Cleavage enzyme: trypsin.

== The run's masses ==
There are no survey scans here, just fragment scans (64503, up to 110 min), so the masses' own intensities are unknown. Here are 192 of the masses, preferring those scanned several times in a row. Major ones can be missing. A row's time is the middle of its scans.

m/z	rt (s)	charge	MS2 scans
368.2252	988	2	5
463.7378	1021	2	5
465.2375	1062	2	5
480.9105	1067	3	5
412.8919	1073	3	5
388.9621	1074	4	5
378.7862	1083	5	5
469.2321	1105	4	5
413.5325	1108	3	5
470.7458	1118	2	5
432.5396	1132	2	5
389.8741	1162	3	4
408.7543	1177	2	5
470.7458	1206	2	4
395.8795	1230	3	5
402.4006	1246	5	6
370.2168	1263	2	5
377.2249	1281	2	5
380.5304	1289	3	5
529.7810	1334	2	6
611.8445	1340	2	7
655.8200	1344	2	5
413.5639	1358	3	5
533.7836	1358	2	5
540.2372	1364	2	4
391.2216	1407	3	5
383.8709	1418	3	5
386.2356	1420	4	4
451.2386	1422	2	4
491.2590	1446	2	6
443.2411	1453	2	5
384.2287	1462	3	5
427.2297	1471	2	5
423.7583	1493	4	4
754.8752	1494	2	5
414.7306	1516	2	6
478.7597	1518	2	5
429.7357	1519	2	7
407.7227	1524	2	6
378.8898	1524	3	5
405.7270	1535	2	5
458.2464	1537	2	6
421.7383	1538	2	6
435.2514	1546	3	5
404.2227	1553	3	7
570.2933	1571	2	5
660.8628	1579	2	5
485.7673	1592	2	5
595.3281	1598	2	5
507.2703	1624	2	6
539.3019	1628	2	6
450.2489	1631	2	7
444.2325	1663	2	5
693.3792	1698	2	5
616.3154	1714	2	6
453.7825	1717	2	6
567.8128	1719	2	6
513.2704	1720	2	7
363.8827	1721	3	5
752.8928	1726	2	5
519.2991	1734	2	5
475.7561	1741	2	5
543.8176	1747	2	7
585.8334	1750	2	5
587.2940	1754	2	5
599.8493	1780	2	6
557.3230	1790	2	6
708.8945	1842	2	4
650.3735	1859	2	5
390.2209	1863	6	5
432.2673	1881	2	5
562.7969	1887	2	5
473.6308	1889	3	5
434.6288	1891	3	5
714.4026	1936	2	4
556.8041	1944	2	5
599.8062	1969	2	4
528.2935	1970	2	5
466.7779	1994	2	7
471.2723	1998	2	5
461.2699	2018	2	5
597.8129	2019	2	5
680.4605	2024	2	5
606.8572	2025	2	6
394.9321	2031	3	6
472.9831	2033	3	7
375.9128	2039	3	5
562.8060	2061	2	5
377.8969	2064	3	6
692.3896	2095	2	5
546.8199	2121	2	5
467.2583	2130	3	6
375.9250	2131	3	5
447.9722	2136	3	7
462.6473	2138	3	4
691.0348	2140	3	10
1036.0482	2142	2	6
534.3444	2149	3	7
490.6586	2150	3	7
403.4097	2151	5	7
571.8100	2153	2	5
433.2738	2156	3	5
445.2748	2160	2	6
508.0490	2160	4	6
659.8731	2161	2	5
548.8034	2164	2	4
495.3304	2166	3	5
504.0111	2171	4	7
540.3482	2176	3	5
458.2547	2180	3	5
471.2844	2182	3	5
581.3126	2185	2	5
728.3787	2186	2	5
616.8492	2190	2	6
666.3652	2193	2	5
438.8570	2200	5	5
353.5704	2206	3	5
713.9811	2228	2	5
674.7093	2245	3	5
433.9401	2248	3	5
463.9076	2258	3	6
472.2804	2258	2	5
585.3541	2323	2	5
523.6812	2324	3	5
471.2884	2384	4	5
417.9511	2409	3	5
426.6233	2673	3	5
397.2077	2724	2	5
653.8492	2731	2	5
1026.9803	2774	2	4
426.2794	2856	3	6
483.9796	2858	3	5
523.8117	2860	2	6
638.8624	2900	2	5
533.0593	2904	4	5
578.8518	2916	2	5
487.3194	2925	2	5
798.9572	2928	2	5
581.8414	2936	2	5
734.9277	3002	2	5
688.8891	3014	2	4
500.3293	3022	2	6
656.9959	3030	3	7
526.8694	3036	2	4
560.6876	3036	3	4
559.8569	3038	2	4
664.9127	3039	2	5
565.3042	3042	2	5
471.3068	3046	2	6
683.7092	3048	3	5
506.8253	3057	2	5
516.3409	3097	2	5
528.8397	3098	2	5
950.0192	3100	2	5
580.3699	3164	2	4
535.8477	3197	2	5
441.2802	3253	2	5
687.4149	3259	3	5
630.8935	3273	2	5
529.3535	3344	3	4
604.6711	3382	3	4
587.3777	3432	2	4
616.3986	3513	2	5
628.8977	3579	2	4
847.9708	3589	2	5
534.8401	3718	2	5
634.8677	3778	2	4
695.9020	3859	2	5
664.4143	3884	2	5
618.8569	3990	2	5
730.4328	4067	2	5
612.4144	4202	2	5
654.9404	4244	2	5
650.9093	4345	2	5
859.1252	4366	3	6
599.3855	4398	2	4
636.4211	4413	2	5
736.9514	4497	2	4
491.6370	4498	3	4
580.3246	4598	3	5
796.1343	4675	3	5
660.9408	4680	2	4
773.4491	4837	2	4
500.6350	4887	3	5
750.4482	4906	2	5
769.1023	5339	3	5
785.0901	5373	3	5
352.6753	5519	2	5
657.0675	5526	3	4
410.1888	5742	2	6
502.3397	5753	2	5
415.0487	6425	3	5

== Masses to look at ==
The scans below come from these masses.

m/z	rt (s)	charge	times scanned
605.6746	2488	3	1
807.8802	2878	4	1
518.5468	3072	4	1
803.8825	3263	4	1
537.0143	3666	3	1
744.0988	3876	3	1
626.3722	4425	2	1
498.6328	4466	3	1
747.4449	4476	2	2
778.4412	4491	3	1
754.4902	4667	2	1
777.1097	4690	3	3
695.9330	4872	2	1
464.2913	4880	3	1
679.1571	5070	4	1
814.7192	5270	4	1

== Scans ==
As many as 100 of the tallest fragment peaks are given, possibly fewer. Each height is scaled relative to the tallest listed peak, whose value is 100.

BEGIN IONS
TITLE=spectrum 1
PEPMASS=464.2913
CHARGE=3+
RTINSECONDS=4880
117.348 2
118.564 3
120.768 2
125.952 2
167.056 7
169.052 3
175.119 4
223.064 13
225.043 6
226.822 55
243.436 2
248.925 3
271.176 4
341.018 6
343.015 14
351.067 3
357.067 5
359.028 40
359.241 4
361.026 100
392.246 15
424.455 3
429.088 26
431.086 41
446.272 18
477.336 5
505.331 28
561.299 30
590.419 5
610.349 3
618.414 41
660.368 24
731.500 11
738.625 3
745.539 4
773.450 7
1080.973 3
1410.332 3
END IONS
Match: [+304.2071]-SLLLVDSALR
Confidence: 99%
Fragment assignments: y1 175.119, y2-NH3 271.176, y3 359.241, b1 392.246, y4 446.272, a2 477.336, b2 505.331, y5 561.299, a3 590.419, b3 618.414, y6 660.368, b4 731.500, y7 773.450

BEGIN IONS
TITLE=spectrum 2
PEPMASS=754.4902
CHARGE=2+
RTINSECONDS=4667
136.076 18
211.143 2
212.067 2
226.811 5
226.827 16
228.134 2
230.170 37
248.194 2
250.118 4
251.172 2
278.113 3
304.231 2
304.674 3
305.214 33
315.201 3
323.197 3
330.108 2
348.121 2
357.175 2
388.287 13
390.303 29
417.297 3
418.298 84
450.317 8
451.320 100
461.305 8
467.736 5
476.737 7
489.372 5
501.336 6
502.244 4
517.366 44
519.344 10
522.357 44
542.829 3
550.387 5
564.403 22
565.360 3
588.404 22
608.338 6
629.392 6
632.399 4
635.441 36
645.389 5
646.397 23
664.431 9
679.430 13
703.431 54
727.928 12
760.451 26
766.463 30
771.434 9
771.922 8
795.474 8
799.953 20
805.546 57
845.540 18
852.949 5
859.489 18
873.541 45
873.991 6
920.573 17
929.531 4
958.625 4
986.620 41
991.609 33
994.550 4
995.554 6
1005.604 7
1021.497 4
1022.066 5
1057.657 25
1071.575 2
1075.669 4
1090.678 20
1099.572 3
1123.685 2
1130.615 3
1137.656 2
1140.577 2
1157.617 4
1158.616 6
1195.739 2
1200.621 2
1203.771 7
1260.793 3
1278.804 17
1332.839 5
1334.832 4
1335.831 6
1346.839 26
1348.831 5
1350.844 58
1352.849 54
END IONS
Match: [+304.2071]-LVADGLLAK[+304.2071]
Confidence: 99%
Fragment assignments: tag ion 305.214, int(ADGL) 357.175, a1 390.303, b1 418.298, y1 451.320, a2 489.372, b2 517.366, y2 522.357, b3 588.404, y3 635.441, b4 703.431, b5 760.451, y5 805.546, a6 845.540, b6 873.541, y6 920.573, a7 958.625, b7 986.620, y7 991.609, b8 1057.657, y8 1090.678
Likely also present: [+304.2071]-ITQPDK[+304.2071]YSGFLNNYSDLK[+304.2071], 4+, precursor 754.67. Ions: b2 519.344, y2 564.403, y3 679.430, y4 766.463, b5 859.489, y5 929.531, y7 1157.617

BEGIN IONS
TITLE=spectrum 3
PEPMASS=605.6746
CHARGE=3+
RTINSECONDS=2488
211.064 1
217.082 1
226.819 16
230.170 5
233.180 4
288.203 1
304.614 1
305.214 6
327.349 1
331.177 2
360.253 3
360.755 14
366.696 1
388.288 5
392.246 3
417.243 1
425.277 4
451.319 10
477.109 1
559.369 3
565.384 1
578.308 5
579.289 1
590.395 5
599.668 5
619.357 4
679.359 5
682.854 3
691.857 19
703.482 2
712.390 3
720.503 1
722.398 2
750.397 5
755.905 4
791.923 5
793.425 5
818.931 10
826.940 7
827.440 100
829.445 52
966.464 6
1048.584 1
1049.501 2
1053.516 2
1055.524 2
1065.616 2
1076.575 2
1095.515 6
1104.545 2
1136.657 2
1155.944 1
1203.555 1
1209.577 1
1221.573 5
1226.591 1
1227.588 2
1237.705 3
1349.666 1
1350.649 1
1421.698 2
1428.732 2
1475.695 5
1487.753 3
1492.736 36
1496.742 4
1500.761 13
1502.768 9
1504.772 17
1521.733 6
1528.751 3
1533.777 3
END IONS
Match: [+304.2071]-SGETASEELRK[+304.2071]
Confidence: 99%
Fragment assignments: tag ion 305.214, y3²⁺ 360.755, b1 392.246, y4²⁺ 425.277, y1 451.319, b3 578.308, y2-NH3 590.395, p-H2O³⁺ 599.668, y8²⁺ 619.357, b4 679.359, b10²⁺ 682.854, y3-NH3 703.482, y10²⁺ 712.390, y3 720.503, a5 722.398, b5 750.397, b7 966.464, y6-NH3 1048.584, y6 1065.616, b8 1095.515, y7 1136.657, y8 1237.705

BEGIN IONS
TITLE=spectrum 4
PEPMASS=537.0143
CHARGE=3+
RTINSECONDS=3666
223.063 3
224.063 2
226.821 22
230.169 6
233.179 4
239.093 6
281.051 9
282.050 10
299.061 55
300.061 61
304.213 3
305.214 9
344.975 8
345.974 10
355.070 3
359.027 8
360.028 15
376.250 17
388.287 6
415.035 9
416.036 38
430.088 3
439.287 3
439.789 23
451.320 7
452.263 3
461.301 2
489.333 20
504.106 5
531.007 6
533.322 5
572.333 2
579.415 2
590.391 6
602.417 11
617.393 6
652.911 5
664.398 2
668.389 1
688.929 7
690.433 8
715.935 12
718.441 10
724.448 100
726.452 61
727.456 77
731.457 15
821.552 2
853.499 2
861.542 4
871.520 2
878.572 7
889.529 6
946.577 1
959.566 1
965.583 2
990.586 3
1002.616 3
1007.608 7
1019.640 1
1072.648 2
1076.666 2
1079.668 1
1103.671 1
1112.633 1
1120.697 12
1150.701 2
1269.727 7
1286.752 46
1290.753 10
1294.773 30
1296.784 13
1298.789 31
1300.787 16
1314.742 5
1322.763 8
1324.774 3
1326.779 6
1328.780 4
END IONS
Match: [+304.2071]-AILEGTLK[+304.2071]R
Confidence: 99%
Fragment assignments: y2²⁺ 304.213, tag ion 305.214, b1 376.250, y5²⁺ 439.789, b2 489.333, p-H2O³⁺ 531.007, y2-NH3 590.391, b3 602.417, y8²⁺ 617.393, b4 731.457, y4 821.552, y5-NH3 861.542, b6-H2O 871.520, y5 878.572, b6 889.529, y6-NH3 990.586, b7 1002.616, y6 1007.608, y7-NH3 1103.671, y7 1120.697

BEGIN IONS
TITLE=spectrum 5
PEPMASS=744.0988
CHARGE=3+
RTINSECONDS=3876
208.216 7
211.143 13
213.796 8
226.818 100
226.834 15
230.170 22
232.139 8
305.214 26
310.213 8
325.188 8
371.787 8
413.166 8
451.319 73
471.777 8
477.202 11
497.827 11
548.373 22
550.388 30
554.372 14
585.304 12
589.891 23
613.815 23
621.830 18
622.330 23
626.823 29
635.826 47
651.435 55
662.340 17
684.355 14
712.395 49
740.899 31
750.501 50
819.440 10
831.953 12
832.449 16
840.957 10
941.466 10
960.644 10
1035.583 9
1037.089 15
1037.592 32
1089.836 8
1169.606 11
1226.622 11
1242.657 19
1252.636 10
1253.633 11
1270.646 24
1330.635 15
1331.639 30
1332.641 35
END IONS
Match: [+304.2071]-RWYSQSGTPIVTVK[+304.2071]
Confidence: 99%
Fragment assignments: int(PI) 211.143, tag ion 305.214, int(PIV) 310.213, y1 451.319, y2 550.388, b7²⁺ 585.304, b8-H2O²⁺ 626.823, b8²⁺ 635.826, y3 651.435, b9²⁺ 684.355, b10²⁺ 740.899, y4 750.501, b12-H2O²⁺ 831.953, b12-NH3²⁺ 832.449, b12²⁺ 840.957, y6 960.644, b7 1169.606, a8 1242.657, b8-H2O 1252.636, b8-NH3 1253.633, b8 1270.646

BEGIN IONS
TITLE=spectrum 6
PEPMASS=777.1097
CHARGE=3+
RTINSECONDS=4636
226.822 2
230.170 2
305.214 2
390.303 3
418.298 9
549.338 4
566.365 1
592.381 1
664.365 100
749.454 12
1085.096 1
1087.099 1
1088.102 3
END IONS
Match: [+304.2071]-K[+304.2071]VGVGLGTNYEEWLR
Confidence: 60%
Fragment assignments: tag ion 305.214

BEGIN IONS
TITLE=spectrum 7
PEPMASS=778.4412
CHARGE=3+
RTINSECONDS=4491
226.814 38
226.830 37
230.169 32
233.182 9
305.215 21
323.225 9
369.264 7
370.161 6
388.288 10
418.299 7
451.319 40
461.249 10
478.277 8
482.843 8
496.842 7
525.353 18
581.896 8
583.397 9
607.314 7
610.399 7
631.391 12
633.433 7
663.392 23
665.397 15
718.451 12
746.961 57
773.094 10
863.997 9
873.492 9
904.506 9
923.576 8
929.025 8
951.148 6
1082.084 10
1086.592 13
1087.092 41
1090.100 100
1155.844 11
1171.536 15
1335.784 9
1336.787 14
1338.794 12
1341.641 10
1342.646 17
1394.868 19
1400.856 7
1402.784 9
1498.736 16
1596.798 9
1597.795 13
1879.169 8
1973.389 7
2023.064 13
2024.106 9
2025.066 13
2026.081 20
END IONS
Match: [+304.2071]-K[+304.2071]VGVGLGTNYEEW[+3.9949]LR
Confidence: 40%
Fragment assignments: tag ion 305.215, b1²⁺ 369.264, y3-NH3 461.249, y3 478.277, b4²⁺ 496.842, b5²⁺ 525.353, b6²⁺ 581.896, y4 607.314, b7²⁺ 610.399, b11²⁺ 863.997, y9 1171.536, y11 1341.641, y14 1596.798, y14 13C 1597.795

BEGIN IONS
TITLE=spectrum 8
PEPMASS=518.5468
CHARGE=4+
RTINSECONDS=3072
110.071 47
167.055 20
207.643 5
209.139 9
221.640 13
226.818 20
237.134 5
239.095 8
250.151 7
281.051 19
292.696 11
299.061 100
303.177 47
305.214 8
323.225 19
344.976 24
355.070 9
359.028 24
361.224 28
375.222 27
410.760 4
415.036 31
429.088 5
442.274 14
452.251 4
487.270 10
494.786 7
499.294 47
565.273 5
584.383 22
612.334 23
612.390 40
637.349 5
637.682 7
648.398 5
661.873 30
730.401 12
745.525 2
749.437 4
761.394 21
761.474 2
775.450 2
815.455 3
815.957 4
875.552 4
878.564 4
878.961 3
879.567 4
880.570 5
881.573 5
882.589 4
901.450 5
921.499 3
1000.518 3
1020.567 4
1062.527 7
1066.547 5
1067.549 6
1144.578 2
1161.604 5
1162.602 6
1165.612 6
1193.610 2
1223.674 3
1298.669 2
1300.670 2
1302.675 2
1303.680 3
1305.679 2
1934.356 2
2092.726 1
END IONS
Match: no peptide assigned

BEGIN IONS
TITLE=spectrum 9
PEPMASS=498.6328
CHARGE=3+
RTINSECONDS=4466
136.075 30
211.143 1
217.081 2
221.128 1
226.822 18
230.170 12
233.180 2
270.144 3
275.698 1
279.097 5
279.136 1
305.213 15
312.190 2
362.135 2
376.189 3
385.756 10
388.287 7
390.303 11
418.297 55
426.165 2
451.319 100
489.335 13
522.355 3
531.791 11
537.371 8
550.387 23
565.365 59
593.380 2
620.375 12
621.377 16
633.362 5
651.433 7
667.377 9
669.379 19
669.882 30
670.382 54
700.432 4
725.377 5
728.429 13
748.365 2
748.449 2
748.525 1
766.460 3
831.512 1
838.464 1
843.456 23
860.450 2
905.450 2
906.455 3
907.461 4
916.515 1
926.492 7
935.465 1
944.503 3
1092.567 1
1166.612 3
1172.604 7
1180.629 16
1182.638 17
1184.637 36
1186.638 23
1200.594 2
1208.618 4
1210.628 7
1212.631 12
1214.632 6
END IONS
Match: [+304.2071]-LFYDTVK[+304.2071]
Confidence: 98%
Fragment assignments: Imm-Y 136.075, int(DT) 217.081, y2²⁺ 275.698, int(YD) 279.097, tag ion 305.213, a1 390.303, b1 418.297, int(FYD) 426.165, y1 451.319, a2 537.371, y2 550.387, b2 565.365, y3 651.433, a3 700.432, b3 728.429, y4-H2O 748.449, y4 766.460, b4 843.456, b5-H2O 926.492, b5 944.503

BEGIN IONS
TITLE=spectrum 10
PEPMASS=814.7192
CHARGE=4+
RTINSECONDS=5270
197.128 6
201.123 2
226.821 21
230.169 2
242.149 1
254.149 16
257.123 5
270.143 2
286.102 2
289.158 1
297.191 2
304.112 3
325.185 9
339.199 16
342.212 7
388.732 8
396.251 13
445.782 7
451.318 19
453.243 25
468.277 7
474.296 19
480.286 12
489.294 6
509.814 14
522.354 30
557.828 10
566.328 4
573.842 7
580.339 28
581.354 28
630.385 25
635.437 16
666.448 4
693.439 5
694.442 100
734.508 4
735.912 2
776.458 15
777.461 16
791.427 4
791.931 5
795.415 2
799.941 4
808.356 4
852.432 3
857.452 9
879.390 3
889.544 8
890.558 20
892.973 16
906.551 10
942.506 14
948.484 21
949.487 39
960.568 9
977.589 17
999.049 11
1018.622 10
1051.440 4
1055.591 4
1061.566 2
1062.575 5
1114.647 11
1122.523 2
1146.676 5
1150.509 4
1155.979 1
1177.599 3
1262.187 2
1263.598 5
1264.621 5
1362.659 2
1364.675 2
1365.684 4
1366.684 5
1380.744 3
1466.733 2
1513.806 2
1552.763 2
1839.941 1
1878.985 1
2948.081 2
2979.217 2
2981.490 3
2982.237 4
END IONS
Match: [+304.2071]-YLIPVGAQLLVADQQEVHAGDVIAK[+304.2071]
Confidence: 99%
Fragment assignments: int(PV) 197.128, int(QL) 242.149, int(PVG) 254.149, int(QQ) 257.123, int(PVGA) 325.185, y1 451.318, int(PVGAQ) 453.243, b1 468.277, y7²⁺ 489.294, y2 522.354, y8²⁺ 557.828, int(PVGAQL) 566.328, b2 581.354, y3 635.437, a3 666.448, b3 694.442, y4 734.508, y11²⁺ 735.912, y12-NH3²⁺ 791.427, y12-NH3²⁺ 13C 791.931, y12²⁺ 799.941, y13²⁺ 857.452, b5 890.558, y14²⁺ 892.973, y6 906.551, y15²⁺ 942.506, y7-NH3 960.568, y7 977.589, y16²⁺ 999.049, b7 1018.622, y17²⁺ 1055.591, y8 1114.647, b8 1146.676
Likely also present: [+304.2071]-AGFPVLSVTSDLPGSTGVAGFR, 3+, precursor 813.78. Ions: b3 580.339, b5 776.458, b6 889.544, y10 948.484, y11 1061.566, y14 1364.675

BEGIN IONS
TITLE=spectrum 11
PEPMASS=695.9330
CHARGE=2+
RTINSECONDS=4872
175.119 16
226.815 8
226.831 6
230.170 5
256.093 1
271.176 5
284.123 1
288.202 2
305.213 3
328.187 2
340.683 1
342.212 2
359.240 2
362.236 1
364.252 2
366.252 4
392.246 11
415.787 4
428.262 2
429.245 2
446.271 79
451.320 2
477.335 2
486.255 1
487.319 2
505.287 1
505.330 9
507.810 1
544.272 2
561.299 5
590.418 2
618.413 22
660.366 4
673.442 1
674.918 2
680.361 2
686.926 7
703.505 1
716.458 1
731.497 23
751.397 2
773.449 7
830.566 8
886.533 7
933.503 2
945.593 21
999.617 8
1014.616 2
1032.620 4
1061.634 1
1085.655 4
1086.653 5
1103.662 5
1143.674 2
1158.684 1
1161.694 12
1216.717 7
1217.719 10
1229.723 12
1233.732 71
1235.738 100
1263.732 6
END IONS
Same neutral mass as scan 1, in a different charge state and at about the same time. Recurring here: scan 1's b3, b4, y1, y3, y4, y5, y6 and y7.
Match: [+304.2071]-SLLLVDSALR
Confidence: 99%
Fragment assignments: y1 175.119, y2-NH3 271.176, y2 288.202, tag ion 305.213, int(LVD) 328.187, y3-NH3 342.212, y3 359.240, a1 364.252, b1 392.246, y4-H2O 428.262, y4-NH3 429.245, y4 446.271, a2 477.335, b2-H2O 487.319, b2 505.330, y5-NH3 544.272, y5 561.299, a3 590.418, b3 618.413, y6 660.366, p-H2O²⁺ 686.926, a4 703.505, b4 731.497, y7 773.449, b5 830.566, y8 886.533, b6 945.593, y9 999.617, b7-H2O 1014.616, b7 1032.620, b8-H2O 1085.655, b8 1103.662

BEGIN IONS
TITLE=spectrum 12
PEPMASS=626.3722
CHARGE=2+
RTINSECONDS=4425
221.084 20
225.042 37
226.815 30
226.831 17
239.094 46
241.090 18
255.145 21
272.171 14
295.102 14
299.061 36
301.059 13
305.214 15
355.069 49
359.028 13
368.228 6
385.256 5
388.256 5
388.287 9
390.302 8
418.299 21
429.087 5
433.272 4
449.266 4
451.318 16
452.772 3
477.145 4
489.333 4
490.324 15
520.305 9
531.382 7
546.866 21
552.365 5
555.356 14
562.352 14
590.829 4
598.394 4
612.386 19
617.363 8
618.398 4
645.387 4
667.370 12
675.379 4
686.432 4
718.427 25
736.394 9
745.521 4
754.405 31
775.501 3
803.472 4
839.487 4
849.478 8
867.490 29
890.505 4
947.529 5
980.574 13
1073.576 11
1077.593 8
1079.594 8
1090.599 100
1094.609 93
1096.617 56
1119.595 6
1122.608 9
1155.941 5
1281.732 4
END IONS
Match: [+304.2071]-GSAFSLLPR
Confidence: 99%
Fragment assignments: y2-NH3 255.145, y2 272.171, tag ion 305.214, y3-NH3 368.228, y3 385.256, b2 449.266, b3 520.305, p-H2O²⁺ 617.363, b4 667.370, b5-H2O 736.394, b5 754.405, y7 803.472, b6-H2O 849.478, b6 867.490, y8 890.505, b7 980.574

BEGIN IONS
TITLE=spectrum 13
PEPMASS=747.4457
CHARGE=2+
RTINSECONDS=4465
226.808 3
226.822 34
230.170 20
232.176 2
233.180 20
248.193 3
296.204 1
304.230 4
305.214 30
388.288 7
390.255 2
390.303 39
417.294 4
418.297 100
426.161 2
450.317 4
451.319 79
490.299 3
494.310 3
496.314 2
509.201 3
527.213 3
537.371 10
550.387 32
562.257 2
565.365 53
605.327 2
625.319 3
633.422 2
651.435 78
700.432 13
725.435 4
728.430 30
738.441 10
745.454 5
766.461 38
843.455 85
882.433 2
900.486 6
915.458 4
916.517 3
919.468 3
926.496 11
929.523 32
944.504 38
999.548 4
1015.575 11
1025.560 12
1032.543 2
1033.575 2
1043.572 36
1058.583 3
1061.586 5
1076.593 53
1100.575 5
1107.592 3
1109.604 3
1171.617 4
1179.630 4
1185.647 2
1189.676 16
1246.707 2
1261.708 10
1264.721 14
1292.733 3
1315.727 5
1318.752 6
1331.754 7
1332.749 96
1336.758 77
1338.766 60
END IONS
The same neutral mass as scan 9, in a different charge state and at about the same time. Recurring here: scan 9's b2, b3, b4, b5, y1, y2, y3 and y4.
Match: [+304.2071]-LFYDTVK[+304.2071]
Confidence: 99%
Fragment assignments: tag ion 305.214, a1 390.303, b1 418.297, int(FYD) 426.161, y1 451.319, int(FYDT) 527.213, a2 537.371, y2 550.387, b2 565.365, y3-H2O 633.422, y3 651.435, a3 700.432, b3 728.430, p-H2O²⁺ 738.441, y4 766.461, b4 843.455, b5-H2O 926.496, y5 929.523, b5 944.504, a6 1015.575, b6-H2O 1025.560, b6 1043.572, y6-H2O 1058.583, y6 1076.593

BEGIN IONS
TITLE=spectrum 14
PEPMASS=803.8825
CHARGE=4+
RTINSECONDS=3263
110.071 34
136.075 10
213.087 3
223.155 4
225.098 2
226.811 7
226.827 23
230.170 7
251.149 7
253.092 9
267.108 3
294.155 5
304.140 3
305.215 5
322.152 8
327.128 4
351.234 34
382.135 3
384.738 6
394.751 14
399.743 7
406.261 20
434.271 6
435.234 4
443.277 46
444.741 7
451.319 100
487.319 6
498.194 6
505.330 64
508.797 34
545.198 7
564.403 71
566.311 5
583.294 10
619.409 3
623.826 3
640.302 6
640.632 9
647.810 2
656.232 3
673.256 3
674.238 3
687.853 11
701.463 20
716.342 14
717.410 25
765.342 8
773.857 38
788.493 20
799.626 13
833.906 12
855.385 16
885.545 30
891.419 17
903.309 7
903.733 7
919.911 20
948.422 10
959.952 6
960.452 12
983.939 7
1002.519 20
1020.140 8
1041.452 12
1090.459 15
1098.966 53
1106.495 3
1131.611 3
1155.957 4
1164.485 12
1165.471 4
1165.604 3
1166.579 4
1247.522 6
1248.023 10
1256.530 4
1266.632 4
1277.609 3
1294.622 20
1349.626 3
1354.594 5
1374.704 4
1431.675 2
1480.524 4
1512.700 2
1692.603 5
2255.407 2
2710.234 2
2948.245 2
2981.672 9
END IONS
Match: [+304.2071]-TVPDNGNYEHDYEGADDMPSHIK[+304.2071]
Confidence: 99%
Fragment assignments: Imm-H 110.071, Imm-Y 136.075, int(PD) 213.087, int(HI-CO) 223.155, int(SH) 225.098, int(HI) 251.149, int(HD) 253.092, int(EH) 267.108, int(PSH-H2O) 304.140, tag ion 305.215, int(PSH) 322.152, int(PDN) 327.128, y3²⁺ 351.234, int(EHD) 382.135, y4²⁺ 394.751, b1 406.261, y5-H2O²⁺ 434.271, int(PSHI) 435.234, y5²⁺ 443.277, y1 451.319, b2-H2O 487.319, int(PDNGN) 498.194, b2 505.330, y6²⁺ 508.797, int(YEHD) 545.198, y2 564.403, y7²⁺ 566.311, y8²⁺ 623.826, y14³⁺ 640.302, y14³⁺ 13C 640.632, y10²⁺ 687.853, y3 701.463, b10²⁺ 716.342, b4 717.410, b11-NH3²⁺ 765.342, b11²⁺ 773.857, y4 788.493, p-NH3⁴⁺ 799.626, y12²⁺ 833.906, b12²⁺ 855.385, y5 885.545, y13²⁺ 891.419, b13²⁺ 919.911, b14²⁺ 948.422, y14²⁺ 959.952, y14²⁺ 13C 960.452, b15²⁺ 983.939, b7 1002.519, b16²⁺ 1041.452, b17-NH3²⁺ 1090.459, b17²⁺ 1098.966, y7 1131.611, b18²⁺ 1164.485, b20-H2O²⁺ 1247.522, b20-NH3²⁺ 1248.023, b20²⁺ 1256.530, a9 1266.632, b9 1294.622, y21²⁺ 1354.594, y10 1374.704, b10 1431.675

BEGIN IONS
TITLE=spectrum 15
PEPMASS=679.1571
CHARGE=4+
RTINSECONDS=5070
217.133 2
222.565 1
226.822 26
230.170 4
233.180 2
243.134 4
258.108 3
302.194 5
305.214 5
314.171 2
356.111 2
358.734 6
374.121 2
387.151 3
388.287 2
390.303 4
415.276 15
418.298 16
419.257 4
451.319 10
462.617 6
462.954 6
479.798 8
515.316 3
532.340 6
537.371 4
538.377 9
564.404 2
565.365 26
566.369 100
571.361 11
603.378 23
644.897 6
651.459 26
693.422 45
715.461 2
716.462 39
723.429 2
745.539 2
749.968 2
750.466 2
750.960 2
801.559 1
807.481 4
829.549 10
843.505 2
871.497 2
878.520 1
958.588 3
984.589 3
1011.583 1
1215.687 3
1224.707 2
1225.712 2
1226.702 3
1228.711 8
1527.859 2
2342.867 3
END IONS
Match: [+304.2071]-NIALIEAADLPFGSNK[+304.2071]K[+304.2071]
Confidence: 99%
Fragment assignments: int(AAD) 258.108, tag ion 305.214, int(IEA) 314.171, int(EAAD) 387.151, b1 419.257, y1 451.319, y7³⁺ 462.617, y7³⁺ 13C 462.954, b2-NH3 515.316, b2 532.340, y5²⁺ 571.361, b3 603.378, y6²⁺ 644.897, y7²⁺ 693.422, b4 716.462, y8²⁺ 749.968, y8²⁺ 13C 750.466, y8²⁺ 13C2 750.960, y9²⁺ 807.481, b5 829.549, y11²⁺ 878.520, b6 958.588, b9 1215.687

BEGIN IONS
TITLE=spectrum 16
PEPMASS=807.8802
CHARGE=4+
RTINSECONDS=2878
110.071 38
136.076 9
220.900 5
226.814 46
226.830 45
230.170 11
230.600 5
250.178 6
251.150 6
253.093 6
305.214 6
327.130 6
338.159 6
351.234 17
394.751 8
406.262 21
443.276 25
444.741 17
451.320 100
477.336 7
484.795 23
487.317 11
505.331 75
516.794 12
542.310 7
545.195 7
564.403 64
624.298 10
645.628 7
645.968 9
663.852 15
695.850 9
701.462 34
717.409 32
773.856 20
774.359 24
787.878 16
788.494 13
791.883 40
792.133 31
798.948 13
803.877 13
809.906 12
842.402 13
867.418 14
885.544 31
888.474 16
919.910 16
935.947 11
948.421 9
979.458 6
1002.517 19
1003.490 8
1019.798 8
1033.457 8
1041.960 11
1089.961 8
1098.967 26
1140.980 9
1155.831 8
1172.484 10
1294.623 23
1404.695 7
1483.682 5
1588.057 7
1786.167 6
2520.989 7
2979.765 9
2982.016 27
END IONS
Against scan 14, the neutral mass is about 15.99 Da heavier. Recurring here: that scan's y1, y2, y3, y3²⁺, y4, y4²⁺, y5 and y5²⁺. Shifted by that mass, divided by the ion's charge: scan 14's b18²⁺ to 1172.484, y6²⁺ to 516.794, y10²⁺ to 695.850, y14³⁺ to 645.628.
Match: [+304.2071]-TVPDNGNYEHDYEGADDM[+15.9949]PSHIK[+304.2071]
Confidence: 99%
Fragment assignments: Imm-H 110.071, Imm-Y 136.076, int(HI) 251.150, int(HD) 253.093, tag ion 305.214, int(PDN) 327.130, y3²⁺ 351.234, y4²⁺ 394.751, b1 406.262, y5²⁺ 443.276, y1 451.320, a2 477.336, y6-CH4SO²⁺ 484.795, b2-H2O 487.317, b2 505.331, y6²⁺ 516.794, int(YEHD) 545.195, y2 564.403, y14³⁺ 645.628, y14³⁺ 13C 645.968, y10-CH4SO²⁺ 663.852, y10²⁺ 695.850, y3 701.462, b4 717.409, b11²⁺ 773.856, b11²⁺ 13C 774.359, y4 788.494, p-CH4SO⁴⁺ 791.883, p-CH4SO⁴⁺ 13C 792.133, y5 885.544, b6 888.474, b13²⁺ 919.910, b14²⁺ 948.421, b7 1002.517, b17-H2O²⁺ 1089.961, b17²⁺ 1098.967, b18²⁺ 1172.484, b9 1294.623

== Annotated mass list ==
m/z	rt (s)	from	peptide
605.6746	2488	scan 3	[+304.2071]-SGETASEELRK[+304.2071]
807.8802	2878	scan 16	[+304.2071]-TVPDNGNYEHDYEGADDM[+15.9949]PSHIK[+304.2071]
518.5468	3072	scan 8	no label
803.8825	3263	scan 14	[+304.2071]-TVPDNGNYEHDYEGADDMPSHIK[+304.2071]
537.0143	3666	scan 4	[+304.2071]-AILEGTLK[+304.2071]R
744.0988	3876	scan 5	[+304.2071]-RWYSQSGTPIVTVK[+304.2071]
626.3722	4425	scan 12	[+304.2071]-GSAFSLLPR
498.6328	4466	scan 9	[+304.2071]-LFYDTVK[+304.2071]
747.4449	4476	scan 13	[+304.2071]-LFYDTVK[+304.2071]
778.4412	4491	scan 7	[+304.2071]-K[+304.2071]VGVGLGTNYEEW[+3.9949]LR (only a guess)
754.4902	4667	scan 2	[+304.2071]-LVADGLLAK[+304.2071]
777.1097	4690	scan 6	[+304.2071]-K[+304.2071]VGVGLGTNYEEWLR (uncertain)
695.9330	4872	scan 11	[+304.2071]-SLLLVDSALR
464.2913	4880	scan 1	[+304.2071]-SLLLVDSALR
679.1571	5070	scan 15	[+304.2071]-NIALIEAADLPFGSNK[+304.2071]K[+304.2071]
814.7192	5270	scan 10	[+304.2071]-YLIPVGAQLLVADQQEVHAGDVIAK[+304.2071]